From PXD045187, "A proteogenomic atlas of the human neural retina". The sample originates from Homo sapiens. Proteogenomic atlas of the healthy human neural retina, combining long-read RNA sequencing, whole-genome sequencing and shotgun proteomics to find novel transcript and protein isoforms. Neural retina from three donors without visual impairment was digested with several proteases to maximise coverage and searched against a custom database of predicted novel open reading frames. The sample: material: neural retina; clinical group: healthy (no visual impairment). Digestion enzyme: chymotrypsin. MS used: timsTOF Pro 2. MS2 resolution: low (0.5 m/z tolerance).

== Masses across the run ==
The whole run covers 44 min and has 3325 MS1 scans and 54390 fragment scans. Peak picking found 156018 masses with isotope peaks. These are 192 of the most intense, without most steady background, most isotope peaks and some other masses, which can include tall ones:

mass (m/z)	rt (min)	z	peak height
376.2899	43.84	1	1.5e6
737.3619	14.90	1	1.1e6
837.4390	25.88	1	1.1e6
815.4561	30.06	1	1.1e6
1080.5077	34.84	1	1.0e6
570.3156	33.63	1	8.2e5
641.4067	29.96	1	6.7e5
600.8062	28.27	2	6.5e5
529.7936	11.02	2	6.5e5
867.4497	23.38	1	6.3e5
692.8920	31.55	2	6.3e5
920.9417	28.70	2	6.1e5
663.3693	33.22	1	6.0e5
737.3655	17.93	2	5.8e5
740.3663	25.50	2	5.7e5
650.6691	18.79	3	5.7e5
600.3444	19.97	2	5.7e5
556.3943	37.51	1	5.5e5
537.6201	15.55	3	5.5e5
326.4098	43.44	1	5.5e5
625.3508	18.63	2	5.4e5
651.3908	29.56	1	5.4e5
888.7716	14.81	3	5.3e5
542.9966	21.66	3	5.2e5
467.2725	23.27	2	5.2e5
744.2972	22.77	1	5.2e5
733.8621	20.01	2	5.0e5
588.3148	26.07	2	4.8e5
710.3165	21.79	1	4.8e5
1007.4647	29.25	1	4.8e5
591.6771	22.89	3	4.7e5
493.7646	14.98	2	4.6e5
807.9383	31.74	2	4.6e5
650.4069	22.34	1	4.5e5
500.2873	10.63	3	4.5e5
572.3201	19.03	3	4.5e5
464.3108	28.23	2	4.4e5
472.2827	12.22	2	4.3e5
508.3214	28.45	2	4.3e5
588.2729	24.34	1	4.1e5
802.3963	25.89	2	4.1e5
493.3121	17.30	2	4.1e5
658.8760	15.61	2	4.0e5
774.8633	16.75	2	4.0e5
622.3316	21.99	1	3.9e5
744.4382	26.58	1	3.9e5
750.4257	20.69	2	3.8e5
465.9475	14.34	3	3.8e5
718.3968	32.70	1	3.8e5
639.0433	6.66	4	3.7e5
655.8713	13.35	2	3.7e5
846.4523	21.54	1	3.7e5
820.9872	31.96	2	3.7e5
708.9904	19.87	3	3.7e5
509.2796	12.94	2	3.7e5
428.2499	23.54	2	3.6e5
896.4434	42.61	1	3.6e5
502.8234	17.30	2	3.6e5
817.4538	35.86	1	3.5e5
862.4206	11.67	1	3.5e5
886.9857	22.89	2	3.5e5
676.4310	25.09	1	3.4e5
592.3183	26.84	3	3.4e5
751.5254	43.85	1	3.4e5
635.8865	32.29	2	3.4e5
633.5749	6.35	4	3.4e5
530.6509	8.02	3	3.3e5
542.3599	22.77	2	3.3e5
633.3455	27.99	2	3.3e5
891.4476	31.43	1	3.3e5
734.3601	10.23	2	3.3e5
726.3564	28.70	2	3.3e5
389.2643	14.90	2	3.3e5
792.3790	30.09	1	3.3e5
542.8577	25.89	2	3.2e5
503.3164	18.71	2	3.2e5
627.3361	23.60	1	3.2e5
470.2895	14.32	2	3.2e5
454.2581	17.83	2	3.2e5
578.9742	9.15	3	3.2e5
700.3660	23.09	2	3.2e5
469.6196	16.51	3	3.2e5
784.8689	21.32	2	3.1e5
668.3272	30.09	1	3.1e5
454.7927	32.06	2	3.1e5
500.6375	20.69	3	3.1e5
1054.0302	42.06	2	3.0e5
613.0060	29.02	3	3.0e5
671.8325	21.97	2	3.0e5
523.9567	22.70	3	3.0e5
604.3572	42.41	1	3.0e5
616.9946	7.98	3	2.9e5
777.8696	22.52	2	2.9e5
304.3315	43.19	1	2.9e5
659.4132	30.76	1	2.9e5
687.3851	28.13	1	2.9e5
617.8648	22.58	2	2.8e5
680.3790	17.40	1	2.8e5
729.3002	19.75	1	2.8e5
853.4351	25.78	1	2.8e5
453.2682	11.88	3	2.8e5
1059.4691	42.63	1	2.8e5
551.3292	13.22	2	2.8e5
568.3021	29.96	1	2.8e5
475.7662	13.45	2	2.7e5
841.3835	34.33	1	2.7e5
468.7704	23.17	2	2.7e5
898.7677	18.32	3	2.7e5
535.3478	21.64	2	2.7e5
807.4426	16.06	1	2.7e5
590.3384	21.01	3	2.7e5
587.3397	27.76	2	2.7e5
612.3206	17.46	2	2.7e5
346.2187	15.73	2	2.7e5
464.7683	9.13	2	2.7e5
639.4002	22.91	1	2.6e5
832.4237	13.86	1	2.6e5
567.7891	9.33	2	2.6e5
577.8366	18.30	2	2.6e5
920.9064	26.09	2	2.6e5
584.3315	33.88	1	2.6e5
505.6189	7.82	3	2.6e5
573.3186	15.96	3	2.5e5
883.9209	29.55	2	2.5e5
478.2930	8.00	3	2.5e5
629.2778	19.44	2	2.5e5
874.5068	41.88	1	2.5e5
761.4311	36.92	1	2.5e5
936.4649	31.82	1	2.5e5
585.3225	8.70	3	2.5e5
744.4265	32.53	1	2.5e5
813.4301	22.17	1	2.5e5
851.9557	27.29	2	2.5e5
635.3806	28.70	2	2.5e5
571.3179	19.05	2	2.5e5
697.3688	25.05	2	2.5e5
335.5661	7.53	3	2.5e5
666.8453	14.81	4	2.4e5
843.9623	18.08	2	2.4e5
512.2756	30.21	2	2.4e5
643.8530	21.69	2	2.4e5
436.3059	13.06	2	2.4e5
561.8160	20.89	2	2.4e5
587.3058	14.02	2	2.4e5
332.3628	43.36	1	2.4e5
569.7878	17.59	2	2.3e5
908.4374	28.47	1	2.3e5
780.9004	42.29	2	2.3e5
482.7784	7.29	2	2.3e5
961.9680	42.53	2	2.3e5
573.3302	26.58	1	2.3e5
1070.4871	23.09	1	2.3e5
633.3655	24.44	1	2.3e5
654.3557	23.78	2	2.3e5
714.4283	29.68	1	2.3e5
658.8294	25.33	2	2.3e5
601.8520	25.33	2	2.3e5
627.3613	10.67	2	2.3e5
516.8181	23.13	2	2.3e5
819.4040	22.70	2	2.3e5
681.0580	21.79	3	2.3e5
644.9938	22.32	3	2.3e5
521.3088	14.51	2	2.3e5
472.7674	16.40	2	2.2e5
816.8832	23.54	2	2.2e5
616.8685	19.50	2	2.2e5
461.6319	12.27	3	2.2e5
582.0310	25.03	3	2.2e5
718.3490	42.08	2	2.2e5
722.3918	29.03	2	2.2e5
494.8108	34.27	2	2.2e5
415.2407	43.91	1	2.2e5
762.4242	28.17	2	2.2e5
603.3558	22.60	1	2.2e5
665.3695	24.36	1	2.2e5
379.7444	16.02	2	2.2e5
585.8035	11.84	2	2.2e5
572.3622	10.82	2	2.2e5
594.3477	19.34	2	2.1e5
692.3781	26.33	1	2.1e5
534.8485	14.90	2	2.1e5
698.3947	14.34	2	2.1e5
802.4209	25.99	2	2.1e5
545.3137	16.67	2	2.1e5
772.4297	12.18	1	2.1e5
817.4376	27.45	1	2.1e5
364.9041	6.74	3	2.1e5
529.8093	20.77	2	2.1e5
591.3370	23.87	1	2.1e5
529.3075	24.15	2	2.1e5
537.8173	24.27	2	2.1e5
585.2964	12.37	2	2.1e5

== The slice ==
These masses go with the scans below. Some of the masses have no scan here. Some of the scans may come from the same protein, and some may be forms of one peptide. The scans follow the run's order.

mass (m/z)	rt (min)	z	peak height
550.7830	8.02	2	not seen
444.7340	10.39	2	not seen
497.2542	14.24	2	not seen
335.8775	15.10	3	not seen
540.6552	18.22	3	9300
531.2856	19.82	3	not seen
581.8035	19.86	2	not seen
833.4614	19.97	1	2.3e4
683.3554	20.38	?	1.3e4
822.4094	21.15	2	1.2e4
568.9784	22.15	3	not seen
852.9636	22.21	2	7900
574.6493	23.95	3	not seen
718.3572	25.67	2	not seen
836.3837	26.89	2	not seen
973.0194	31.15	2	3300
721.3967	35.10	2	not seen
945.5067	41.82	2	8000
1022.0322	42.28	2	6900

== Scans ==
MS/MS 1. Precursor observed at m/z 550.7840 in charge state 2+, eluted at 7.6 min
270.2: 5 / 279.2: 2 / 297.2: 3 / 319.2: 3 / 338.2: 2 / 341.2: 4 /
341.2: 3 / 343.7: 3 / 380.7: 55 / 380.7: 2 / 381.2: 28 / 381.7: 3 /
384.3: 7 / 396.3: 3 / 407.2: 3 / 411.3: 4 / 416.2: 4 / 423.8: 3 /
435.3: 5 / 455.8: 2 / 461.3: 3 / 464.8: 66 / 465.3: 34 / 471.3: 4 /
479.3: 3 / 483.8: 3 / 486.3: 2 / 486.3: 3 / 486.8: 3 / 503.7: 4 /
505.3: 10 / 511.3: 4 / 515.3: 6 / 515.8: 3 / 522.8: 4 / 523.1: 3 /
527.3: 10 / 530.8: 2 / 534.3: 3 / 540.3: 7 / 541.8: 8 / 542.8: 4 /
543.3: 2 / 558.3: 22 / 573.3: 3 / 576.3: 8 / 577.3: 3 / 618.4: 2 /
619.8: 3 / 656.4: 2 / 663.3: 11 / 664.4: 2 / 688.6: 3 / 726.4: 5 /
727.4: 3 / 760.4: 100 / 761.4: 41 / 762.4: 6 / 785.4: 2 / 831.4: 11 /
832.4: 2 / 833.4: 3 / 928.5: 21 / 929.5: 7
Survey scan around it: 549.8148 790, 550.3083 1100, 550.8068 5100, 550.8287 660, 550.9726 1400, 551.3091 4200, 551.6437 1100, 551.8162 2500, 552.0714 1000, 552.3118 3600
Candidates:
- ATPAPSAKSSPS 99%
Source protein: Dihydropyrimidinase-related protein 1 (CRMP1, Q14194)
Explained peaks: b3 270.2, b4 341.2, y8^2+ 380.7, y10^2+ 464.8, y5 505.3, y6-18 558.3, y6 576.3, y6 iso1 577.3, y7 663.3, y7 iso1 664.4, y8 760.4, y8 iso1 761.4, y9 831.4, y9 iso1 832.4, y10 928.5, y10 iso1 929.5

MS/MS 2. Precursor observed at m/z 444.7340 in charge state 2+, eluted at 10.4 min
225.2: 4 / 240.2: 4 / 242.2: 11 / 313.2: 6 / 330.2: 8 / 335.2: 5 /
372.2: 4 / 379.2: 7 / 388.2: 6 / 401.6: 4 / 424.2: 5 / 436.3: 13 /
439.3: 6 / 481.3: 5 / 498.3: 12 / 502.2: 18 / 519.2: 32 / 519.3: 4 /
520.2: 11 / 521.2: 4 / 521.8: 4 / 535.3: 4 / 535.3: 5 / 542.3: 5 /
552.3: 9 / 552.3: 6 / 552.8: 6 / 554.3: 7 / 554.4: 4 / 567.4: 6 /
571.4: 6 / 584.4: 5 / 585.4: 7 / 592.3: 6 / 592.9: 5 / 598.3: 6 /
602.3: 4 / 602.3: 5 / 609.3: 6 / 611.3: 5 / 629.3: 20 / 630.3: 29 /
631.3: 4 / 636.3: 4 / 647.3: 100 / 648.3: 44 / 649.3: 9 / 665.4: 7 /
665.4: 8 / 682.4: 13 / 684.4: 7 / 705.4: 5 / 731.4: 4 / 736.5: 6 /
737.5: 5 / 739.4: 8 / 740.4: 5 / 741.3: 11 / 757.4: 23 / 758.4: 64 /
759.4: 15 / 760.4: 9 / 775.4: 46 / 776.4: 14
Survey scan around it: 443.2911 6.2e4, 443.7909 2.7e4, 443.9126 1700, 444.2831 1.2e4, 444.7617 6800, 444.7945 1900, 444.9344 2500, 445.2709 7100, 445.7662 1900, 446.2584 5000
Candidates:
- LQKPSQGM 98%
Source protein: Dihydropyrimidinase-related protein 1 (CRMP1, Q14194)
Explained peaks: b2-17 225.2, b2 242.2, y3 335.2, a4 439.3, y5-17 502.2, y5 519.2, b5 554.3, y6-18 629.3, y6-17 630.3, y6-17 iso1 631.3, y6 647.3, y6 iso1 648.3, b6-17 665.4, b6 682.4, b7 739.4, b7 iso1 740.4, y7-18 757.4, y7-17 758.4, y7-17 iso1 759.4, y7 775.4, y7 iso1 776.4

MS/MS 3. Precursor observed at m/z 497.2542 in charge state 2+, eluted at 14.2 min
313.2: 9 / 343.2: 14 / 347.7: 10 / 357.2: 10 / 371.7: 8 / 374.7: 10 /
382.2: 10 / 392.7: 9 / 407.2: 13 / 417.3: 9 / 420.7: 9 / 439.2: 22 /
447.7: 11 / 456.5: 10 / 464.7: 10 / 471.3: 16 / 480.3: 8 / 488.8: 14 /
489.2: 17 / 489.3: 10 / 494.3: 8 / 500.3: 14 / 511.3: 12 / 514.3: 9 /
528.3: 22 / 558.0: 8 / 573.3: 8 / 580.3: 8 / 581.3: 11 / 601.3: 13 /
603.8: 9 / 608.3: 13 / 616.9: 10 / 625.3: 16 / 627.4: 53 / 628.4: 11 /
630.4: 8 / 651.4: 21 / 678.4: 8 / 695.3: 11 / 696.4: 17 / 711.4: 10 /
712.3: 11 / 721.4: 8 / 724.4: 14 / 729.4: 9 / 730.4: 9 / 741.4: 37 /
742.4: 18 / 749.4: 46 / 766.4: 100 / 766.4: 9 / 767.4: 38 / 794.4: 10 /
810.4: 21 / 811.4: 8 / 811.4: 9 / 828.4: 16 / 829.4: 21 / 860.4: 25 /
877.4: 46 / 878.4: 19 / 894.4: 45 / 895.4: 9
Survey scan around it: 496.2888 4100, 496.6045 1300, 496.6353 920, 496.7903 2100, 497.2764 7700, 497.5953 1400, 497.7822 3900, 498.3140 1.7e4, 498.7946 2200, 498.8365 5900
Candidates:
- VQDKGVNSF 99%
Source protein: Dihydropyrimidinase-related protein 1 (CRMP1, Q14194) (or a close relative)
Explained peaks: b3 343.2, y8^2+ 447.7, b4 471.3, b5-17 511.3, b5 528.3, b6 627.4, b6 iso1 628.4, y6 651.4, b7-17 724.4, b7 741.4, b7 iso1 742.4, y7-17 749.4, y7 766.4, b8-18 810.4, b8 828.4, y8-17 877.4, y8-17 iso1 878.4, y8 894.4, y8 iso1 895.4

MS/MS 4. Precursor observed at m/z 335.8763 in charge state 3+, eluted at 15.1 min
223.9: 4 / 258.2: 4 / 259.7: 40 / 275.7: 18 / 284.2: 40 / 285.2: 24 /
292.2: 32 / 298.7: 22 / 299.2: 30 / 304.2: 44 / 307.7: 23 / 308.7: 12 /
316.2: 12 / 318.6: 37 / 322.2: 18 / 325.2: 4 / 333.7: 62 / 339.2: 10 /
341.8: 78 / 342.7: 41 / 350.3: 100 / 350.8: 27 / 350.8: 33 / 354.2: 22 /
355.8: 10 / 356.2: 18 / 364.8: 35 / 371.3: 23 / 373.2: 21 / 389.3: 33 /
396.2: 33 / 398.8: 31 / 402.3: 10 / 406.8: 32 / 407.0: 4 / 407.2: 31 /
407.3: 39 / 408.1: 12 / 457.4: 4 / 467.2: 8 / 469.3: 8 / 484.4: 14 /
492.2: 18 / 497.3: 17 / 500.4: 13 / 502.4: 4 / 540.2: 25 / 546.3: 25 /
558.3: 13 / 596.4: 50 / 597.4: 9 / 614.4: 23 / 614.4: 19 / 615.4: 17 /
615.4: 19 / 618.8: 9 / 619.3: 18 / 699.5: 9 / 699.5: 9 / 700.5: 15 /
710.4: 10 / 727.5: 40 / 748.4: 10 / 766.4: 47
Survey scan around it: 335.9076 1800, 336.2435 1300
Candidates: unknown

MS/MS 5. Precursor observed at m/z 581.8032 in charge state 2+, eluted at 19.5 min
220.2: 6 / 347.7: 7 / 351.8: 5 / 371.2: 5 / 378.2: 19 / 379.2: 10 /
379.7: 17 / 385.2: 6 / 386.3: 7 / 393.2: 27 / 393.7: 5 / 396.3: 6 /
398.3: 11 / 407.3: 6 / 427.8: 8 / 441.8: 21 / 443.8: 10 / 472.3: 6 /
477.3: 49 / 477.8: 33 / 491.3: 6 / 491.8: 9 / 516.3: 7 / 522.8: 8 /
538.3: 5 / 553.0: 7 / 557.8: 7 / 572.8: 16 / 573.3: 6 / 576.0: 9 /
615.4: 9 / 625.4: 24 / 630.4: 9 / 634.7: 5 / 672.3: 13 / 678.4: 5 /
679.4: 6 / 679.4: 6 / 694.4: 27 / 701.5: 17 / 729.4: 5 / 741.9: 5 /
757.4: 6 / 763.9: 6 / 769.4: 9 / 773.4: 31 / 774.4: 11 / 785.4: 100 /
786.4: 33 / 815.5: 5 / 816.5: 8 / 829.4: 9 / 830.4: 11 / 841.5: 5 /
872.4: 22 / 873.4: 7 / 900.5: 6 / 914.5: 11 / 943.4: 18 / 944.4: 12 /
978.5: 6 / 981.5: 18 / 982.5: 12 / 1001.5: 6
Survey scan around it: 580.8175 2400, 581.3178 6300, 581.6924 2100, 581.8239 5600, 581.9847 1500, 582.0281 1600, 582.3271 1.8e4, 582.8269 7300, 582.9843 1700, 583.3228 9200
Candidates:
- IAGRINC(cam)PVY 99%
Source protein: Dihydropyrimidinase-related protein 1 (CRMP1, Q14194)
Explained peaks: y3 378.2, b7^2+ 393.2, b4 398.3, b8^2+ 441.8, y4 538.3, prec-18^2+ 572.8, b6 625.4, a7 757.4, b7 785.4, b7 iso1 786.4, y8 978.5, b9 981.5, b9 iso1 982.5

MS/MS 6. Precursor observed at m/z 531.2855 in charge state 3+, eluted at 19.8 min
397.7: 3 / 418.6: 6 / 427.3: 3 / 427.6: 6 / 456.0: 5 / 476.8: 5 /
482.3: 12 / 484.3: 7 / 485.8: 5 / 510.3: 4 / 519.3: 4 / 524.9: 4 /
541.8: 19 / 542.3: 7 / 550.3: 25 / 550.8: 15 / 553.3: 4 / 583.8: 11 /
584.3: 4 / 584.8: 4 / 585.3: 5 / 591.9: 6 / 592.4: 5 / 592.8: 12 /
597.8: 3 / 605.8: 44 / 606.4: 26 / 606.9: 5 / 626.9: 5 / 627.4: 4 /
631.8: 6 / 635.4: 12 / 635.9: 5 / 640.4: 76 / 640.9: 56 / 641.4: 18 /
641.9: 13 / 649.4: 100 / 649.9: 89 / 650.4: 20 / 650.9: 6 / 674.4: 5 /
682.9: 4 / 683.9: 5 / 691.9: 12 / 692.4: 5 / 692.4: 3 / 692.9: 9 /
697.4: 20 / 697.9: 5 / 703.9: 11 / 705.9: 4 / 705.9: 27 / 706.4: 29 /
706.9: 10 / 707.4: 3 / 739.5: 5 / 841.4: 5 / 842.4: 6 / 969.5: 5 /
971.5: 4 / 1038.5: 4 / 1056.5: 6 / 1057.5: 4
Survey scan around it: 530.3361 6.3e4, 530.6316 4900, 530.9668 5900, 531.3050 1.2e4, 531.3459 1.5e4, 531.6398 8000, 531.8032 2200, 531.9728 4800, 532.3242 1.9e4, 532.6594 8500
Candidates:
- IKGGRIINDDQSLY 99%
Source protein: Dihydropyrimidinase-related protein 1 (CRMP1, Q14194)
Explained peaks: y4 510.3, b10^2+ 541.8, b11^2+ 605.8, b12-18^2+ 640.4, b12^2+ 649.4, b13^2+ 705.9

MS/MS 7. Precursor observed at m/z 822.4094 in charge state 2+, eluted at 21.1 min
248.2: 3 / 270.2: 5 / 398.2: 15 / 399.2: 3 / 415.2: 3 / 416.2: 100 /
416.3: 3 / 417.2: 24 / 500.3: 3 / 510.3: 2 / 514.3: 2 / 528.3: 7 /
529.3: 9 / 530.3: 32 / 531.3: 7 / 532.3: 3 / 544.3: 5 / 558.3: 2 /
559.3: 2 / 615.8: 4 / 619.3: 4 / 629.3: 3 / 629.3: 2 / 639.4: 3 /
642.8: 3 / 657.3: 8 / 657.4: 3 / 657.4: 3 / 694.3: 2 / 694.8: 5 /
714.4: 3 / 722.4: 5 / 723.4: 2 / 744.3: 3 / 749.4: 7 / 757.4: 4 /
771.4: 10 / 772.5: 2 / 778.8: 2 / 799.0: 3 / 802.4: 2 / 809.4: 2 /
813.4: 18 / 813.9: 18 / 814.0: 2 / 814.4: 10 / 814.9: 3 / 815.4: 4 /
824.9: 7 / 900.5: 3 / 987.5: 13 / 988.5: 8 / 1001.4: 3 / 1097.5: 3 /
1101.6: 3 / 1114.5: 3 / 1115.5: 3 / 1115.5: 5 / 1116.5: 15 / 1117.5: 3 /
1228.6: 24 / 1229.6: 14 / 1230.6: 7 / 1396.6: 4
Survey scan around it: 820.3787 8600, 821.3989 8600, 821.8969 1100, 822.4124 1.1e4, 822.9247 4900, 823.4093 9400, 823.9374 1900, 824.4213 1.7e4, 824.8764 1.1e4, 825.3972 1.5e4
Candidates:
- SLSGAQIDDNNPRRT 99%
Source protein: Dihydropyrimidinase-related protein 1 (CRMP1, Q14194)
Explained peaks: b3-18 270.2, b5-18 398.2, y3-17 415.2, b5 416.2, y4 529.3, b6 544.3, a7 629.3, b7-18 639.4, b7 657.3, y13^2+ 722.4, y6 757.4, b8 772.5, prec-18^2+ 813.4, y8 987.5, y8 iso1 988.5, b10 1001.4, b11-18 1097.5, b11 1115.5, y10 1228.6, y10 iso1 1229.6

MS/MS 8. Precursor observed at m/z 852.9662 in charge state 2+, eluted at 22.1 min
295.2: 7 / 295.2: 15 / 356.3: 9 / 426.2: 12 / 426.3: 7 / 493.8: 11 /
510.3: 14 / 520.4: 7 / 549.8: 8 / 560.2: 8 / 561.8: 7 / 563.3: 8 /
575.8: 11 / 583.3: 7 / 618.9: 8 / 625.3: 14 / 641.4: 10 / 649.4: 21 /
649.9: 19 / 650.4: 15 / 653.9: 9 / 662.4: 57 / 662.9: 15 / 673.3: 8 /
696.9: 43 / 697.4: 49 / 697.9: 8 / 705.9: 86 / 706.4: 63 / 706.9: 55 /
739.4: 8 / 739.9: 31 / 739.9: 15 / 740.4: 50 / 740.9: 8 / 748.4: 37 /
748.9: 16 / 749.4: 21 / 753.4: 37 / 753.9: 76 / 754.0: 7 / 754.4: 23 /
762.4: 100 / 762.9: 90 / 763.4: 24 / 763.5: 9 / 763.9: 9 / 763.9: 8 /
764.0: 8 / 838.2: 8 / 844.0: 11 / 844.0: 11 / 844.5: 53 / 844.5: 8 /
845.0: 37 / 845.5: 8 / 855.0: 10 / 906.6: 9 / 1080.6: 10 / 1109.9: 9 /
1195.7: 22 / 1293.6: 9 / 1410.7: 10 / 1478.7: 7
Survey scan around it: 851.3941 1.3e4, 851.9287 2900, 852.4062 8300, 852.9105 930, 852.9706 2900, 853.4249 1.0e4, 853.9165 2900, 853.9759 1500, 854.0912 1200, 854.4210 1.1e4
Relative to scan 6, the neutral mass is about 113.08 Da heavier. Recurring here: scan 6's y4. Moved by the same mass, divided by the ion's charge: that scan's b11^2+ to 662.4 (b12^2+ here), b12^2+ to 705.9 (b13^2+ here), b13^2+ to 762.4 (b14^2+ here).
Candidates:
- LIKGGRIINDDQSLY 99%
Source protein: Dihydropyrimidinase-related protein 1 (CRMP1, Q14194)
Explained peaks: y2 295.2, b8^2+ 426.2, y4 510.3, y10^2+ 618.9, y5 or b6 625.3, b12^2+ 662.4, b13^2+ 705.9, y13^2+ 739.9, y6 740.4, b14^2+ 762.4, prec-18^2+ 844.0, b10 or y9 1080.6, b11 1195.7, y11 1293.6, b13 1410.7, y13 1478.7

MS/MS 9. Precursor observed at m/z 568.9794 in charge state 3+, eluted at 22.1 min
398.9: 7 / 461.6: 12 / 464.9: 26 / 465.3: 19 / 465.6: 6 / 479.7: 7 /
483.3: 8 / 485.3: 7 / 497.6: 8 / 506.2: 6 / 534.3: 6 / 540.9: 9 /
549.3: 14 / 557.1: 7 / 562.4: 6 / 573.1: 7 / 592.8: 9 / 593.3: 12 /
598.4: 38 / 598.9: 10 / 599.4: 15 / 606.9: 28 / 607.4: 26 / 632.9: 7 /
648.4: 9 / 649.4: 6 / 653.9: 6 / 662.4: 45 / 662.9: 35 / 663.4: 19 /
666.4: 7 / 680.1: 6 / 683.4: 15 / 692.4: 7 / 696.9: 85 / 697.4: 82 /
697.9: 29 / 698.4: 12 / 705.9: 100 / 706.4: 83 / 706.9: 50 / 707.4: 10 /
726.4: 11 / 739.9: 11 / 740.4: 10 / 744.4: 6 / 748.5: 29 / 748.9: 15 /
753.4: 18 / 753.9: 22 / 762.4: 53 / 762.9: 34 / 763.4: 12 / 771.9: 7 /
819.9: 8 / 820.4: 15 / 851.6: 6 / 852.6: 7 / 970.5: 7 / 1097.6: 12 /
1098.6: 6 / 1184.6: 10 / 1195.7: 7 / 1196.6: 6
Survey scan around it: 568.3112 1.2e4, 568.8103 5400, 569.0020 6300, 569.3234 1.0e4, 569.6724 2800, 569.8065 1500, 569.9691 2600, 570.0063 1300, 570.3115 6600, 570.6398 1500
The same neutral mass as scan 8, in a different charge state and at about the same time. Recurring here: that scan's b11, b12^2+, b13^2+, b14^2+, y6 and y13^2+.
Candidates:
- LIKGGRIINDDQSLY 99%
Source protein: Dihydropyrimidinase-related protein 1 (CRMP1, Q14194)
Explained peaks: b9^2+ 483.3, b10^2+ 540.9, b11^2+ 598.4, b6-18 or y5-18 607.4, b12^2+ 662.4, b13-18^2+ 696.9, b13^2+ 705.9, y13^2+ 739.9, y6 740.4, b14-18^2+ 753.4, b14^2+ 762.4, b8 851.6, b11 1195.7, b11 iso1 1196.6

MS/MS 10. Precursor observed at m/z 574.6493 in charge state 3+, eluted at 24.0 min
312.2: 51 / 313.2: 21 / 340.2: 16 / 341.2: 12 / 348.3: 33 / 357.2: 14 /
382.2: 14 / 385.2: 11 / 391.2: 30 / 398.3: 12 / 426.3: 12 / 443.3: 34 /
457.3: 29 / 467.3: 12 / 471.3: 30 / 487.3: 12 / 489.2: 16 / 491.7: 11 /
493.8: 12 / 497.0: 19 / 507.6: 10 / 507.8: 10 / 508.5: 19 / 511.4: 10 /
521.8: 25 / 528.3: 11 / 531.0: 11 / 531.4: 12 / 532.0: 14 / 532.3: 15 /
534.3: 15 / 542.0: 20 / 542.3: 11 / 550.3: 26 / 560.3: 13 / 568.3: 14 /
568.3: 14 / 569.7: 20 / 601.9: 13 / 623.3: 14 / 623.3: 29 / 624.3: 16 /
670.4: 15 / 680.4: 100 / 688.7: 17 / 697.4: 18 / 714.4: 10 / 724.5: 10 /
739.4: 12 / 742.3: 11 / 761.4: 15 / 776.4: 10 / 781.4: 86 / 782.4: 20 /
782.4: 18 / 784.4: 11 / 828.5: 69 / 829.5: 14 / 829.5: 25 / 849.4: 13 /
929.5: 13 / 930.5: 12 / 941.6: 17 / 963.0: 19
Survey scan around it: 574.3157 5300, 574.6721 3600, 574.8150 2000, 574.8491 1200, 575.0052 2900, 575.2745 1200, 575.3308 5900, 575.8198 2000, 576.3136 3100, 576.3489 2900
Candidates:
- KRILEMGITGPEGHAL 99%
Source protein: Dihydropyrimidinase-related protein 1 (CRMP1, Q14194)
Explained peaks: y6^2+ 312.2, y3 340.2, b9^3+ 348.3, y8^2+ 391.2, b3 398.3, b8^2+ 471.3, b4 511.4, b9^2+ 521.8, b10^2+ 550.3, y6 623.3, y7 680.4, y8 781.4, y8 iso1 782.4, b7 828.5, b7 iso1 829.5, b8 941.6

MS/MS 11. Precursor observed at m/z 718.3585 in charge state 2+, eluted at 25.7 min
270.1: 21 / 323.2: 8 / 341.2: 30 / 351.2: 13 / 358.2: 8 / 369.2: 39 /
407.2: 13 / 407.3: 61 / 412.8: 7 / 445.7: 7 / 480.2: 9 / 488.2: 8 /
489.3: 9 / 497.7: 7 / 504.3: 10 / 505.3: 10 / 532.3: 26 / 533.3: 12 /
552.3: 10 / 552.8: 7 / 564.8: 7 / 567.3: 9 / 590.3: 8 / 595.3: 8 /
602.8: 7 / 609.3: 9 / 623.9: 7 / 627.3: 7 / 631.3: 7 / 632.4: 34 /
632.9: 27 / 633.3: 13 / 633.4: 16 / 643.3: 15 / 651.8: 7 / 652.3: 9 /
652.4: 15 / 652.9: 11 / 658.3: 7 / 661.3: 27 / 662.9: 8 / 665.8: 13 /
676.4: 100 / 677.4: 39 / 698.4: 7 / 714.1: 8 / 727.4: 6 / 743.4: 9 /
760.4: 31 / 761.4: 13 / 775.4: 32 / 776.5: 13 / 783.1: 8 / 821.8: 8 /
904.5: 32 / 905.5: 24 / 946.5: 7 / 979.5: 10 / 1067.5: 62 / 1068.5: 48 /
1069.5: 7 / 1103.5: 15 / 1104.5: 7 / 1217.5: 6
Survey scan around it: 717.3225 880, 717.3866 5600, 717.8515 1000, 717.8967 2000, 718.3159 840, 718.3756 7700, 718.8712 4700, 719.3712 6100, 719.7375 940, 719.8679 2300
Candidates:
- DGPVYEVPATPKY 99%
Source protein: Dihydropyrimidinase-related protein 1 (CRMP1, Q14194)
Explained peaks: b3 270.1, a4 341.2, b4-18 351.2, b4 369.2, y3 407.3, a5 504.3, b5 532.3, b5 iso1 533.3, y11^2+ 632.4, b6-18 643.3, y12-18^2+ 651.8, y6-18 658.3, b6 661.3, y6 676.4, y6 iso1 677.4, b7 760.4, b7 iso1 761.4, y7 775.4, y7 iso1 776.5, y8 904.5, y8 iso1 905.5, y9 1067.5, y9 iso1 1068.5

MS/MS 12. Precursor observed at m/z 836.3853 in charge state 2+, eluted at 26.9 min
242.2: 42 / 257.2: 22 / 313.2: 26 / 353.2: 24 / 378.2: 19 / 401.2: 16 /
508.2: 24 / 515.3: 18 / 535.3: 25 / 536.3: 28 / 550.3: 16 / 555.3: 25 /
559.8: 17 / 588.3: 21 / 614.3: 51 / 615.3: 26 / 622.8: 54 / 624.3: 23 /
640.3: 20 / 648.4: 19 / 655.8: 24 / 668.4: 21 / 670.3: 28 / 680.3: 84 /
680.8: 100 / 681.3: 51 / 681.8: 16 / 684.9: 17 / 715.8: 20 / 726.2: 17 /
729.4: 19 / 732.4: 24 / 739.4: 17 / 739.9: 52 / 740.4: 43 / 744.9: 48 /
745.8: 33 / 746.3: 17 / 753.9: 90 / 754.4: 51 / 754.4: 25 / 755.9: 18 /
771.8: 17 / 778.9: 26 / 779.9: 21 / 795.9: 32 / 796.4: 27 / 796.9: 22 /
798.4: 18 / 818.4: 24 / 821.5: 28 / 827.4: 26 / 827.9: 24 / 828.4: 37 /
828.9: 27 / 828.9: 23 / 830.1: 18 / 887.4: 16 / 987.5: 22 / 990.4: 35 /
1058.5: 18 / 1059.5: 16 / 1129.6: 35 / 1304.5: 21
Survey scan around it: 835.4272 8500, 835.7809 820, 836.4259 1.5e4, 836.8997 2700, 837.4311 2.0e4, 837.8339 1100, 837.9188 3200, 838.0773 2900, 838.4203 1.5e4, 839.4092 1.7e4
Candidates:
- LQKPSQGM(ox)TAADDFF 99%
Source protein: Dihydropyrimidinase-related protein 1 (CRMP1, Q14194)
Explained peaks: b2 242.2, y2 313.2, b3-17 353.2, b5-18 536.3, y5 614.3, y5 iso1 615.3, b12^2+ 622.8, b13^2+ 680.3, y13^2+ 715.8, b7 739.4, b14^2+ 753.9, prec-18^2+ 827.4, b9 987.5, y9 990.4, b10 1058.5, b11 1129.6

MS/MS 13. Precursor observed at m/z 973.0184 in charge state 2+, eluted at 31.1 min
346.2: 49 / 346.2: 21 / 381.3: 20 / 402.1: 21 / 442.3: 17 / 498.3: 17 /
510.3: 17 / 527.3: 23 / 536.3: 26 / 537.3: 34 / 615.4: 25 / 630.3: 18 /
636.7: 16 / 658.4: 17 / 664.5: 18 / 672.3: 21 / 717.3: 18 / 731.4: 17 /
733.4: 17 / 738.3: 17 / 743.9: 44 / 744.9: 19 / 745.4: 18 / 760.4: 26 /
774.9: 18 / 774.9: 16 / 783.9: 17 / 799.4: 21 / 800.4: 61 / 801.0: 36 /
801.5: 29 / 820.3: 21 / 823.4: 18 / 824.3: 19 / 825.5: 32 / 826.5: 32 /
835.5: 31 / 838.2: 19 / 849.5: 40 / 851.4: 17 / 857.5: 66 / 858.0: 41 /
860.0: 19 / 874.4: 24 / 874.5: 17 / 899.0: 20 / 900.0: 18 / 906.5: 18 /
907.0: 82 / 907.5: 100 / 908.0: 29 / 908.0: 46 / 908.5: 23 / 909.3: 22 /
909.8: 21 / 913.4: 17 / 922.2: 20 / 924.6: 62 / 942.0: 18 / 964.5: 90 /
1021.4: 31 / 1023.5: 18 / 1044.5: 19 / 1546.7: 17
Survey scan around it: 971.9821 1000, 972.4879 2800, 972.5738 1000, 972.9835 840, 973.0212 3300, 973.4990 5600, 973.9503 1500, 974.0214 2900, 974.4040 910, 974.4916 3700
Candidates:
- VVISQGKIVFEDGNINVN 99%
Source protein: Dihydropyrimidinase-related protein 1 (CRMP1, Q14194)
Explained peaks: y3 346.2, b4-18 381.3, y4-17 442.3, b5-17 510.3, b5 527.3, y6 630.3, b12^2+ 658.4, b14^2+ 743.9, y7 745.4, b15^2+ 800.4, b8 825.5, b16^2+ 857.5, y8 874.4, b9-18 906.5, b17^2+ 907.0, b9 924.6, y9 1021.4, y14 1546.7

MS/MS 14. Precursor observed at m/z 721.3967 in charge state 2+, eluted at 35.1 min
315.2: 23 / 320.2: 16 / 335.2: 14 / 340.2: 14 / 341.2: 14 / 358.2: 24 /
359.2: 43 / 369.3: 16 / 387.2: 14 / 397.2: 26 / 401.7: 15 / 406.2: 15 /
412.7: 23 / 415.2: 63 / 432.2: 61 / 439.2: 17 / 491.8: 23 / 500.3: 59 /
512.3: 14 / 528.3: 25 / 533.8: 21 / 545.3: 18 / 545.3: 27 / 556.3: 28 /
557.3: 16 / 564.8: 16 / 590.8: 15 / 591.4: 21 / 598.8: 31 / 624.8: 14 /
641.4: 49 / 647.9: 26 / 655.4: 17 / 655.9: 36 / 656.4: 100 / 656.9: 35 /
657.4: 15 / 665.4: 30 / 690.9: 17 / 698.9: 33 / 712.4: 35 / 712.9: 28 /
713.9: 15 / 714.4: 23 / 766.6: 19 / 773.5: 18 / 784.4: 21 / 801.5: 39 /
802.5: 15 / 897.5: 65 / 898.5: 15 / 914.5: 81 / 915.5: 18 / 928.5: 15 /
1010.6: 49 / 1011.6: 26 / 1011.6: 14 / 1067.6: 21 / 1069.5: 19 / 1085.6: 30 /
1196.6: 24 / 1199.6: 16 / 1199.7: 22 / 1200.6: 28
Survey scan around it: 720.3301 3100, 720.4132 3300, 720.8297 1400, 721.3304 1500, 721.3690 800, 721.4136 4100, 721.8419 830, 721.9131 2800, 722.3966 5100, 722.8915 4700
Candidates:
- LEDGLIKQIGENL 99%
Source protein: Dihydropyrimidinase-related protein 1 (CRMP1, Q14194)
Explained peaks: b3-18 340.2, b3 358.2, a4 387.2, b4-18 397.2, b4 415.2, y4 432.2, a5 500.3, b5 528.3, y5 545.3, b11^2+ 598.8, b6 641.4, y6-18 655.4, b12^2+ or y12-18^2+ 655.9, prec-18^2+ 712.4, y7-17 784.4, y7 801.5, y7 iso1 802.5, b8 897.5, b8 iso1 898.5, y8 914.5, y8 iso1 915.5, b9 1010.6, b9 iso1 1011.6, b10 1067.6, b11 1196.6, y11 1199.7

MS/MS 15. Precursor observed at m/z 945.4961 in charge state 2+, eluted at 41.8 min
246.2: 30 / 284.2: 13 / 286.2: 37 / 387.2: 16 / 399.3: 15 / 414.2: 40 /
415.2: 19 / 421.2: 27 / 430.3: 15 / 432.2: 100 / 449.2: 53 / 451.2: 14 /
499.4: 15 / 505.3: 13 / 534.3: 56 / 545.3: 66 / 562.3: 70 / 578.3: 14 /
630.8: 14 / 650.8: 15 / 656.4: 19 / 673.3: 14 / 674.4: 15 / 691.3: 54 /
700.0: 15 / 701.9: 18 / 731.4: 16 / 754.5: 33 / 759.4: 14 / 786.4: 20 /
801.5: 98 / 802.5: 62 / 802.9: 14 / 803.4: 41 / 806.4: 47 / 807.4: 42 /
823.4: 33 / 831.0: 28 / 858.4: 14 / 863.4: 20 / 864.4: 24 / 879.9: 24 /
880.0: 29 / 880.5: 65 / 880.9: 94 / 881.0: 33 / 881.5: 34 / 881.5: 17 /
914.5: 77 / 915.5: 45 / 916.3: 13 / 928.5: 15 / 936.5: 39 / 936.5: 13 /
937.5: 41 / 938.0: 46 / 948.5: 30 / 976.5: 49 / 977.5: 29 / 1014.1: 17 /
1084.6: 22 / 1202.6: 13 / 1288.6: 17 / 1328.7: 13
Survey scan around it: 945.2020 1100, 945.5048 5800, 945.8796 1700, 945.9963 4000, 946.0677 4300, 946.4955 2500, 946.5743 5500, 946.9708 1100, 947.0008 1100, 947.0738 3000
Compared with scan 14, this peptide measures about 448.20 Da heavier. The peaks in common include that scan's y4, y5, y7 and y8. Moved by the same mass: scan 14's b3 to 806.4 (b7 here), b4 to 863.4 (b8 here), b5 to 976.5 (b9 here).
Candidates:
- ADVYLEDGLIKQIGENL 99%
Source protein: Dihydropyrimidinase-related protein 1 (CRMP1, Q14194)
Explained peaks: y2 246.2, b3 286.2, a4 421.2, y4 432.2, b4 449.2, y5 545.3, b5 562.3, y6-17 656.4, y6 or b6-18 673.3, b6-17 674.4, b6 691.3, y7 801.5, y7 iso1 802.5, y14^2+ 802.9, b7 806.4, b8 863.4, b16^2+ 880.0, y8 914.5, y8 iso1 915.5, prec-18^2+ 936.5, a9 948.5, b9 976.5, b9 iso1 977.5, y10 1084.6, y12 or b12-17 1328.7

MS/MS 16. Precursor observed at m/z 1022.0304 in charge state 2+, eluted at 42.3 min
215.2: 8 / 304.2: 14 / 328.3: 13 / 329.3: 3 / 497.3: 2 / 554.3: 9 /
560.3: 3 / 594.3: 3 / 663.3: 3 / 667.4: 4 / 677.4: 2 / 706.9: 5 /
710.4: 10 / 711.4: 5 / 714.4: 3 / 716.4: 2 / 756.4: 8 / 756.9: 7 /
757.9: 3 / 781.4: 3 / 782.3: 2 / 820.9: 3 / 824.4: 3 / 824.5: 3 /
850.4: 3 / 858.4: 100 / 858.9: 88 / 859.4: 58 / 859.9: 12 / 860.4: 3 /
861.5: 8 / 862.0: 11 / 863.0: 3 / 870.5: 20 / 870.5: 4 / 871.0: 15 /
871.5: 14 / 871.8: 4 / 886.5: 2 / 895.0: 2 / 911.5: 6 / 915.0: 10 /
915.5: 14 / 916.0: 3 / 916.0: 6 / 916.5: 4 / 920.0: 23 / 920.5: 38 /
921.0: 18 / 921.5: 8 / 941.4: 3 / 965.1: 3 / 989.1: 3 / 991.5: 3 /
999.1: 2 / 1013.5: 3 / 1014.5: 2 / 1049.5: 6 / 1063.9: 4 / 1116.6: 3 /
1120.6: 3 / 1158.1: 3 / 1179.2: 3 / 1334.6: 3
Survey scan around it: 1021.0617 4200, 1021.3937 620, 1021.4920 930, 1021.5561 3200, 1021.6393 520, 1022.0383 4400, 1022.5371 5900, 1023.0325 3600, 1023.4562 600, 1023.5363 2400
Candidates:
- TLIPEGVNGIEERMTVVW 99%
Source protein: Dihydropyrimidinase-related protein 1 (CRMP1, Q14194)
Explained peaks: b2 215.2, y2 304.2, b3 328.3, b5 554.3, y11^2+ 667.4, b7 710.4, b7 iso1 711.4, b8 824.5, y15^2+ 858.4, b16-18^2+ 861.5, b16^2+ 870.5, y16^2+ 915.0, b17^2+ 920.0, y7 920.5, y8 1049.5

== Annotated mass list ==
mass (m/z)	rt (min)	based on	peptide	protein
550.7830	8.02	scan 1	ATPAPSAKSSPS	CRMP1
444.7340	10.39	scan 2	LQKPSQGM	CRMP1
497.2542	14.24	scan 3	VQDKGVNSF	CRMP1 (or a close relative)
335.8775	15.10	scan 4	not assigned	-
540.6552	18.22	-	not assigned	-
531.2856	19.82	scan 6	IKGGRIINDDQSLY	CRMP1
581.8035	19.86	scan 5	IAGRINC(cam)PVY	CRMP1
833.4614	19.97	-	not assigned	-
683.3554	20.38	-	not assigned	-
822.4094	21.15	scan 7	SLSGAQIDDNNPRRT	CRMP1
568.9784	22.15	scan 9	LIKGGRIINDDQSLY	CRMP1
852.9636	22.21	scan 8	LIKGGRIINDDQSLY	CRMP1
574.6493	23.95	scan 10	KRILEMGITGPEGHAL	CRMP1
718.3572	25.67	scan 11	DGPVYEVPATPKY	CRMP1
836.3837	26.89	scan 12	LQKPSQGM(ox)TAADDFF	CRMP1
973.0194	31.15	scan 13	VVISQGKIVFEDGNINVN	CRMP1
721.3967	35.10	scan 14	LEDGLIKQIGENL	CRMP1
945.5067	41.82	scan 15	ADVYLEDGLIKQIGENL	CRMP1
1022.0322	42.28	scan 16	TLIPEGVNGIEERMTVVW	CRMP1

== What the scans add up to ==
- Scans 1, 2, 3, 5, 6, 7, 8, 9, 10, 11, 12, 13, 14, 15 and 16: 14 peptides of Dihydropyrimidinase-related protein 1 (CRMP1, Q14194). These scans cover residues 18-49, 76-90, 156-164, 210-225, 242-251, 349-366, 445-462, 500-524 and 540-554 of its 572 residues. 1 of the peptides could also come from a close relative.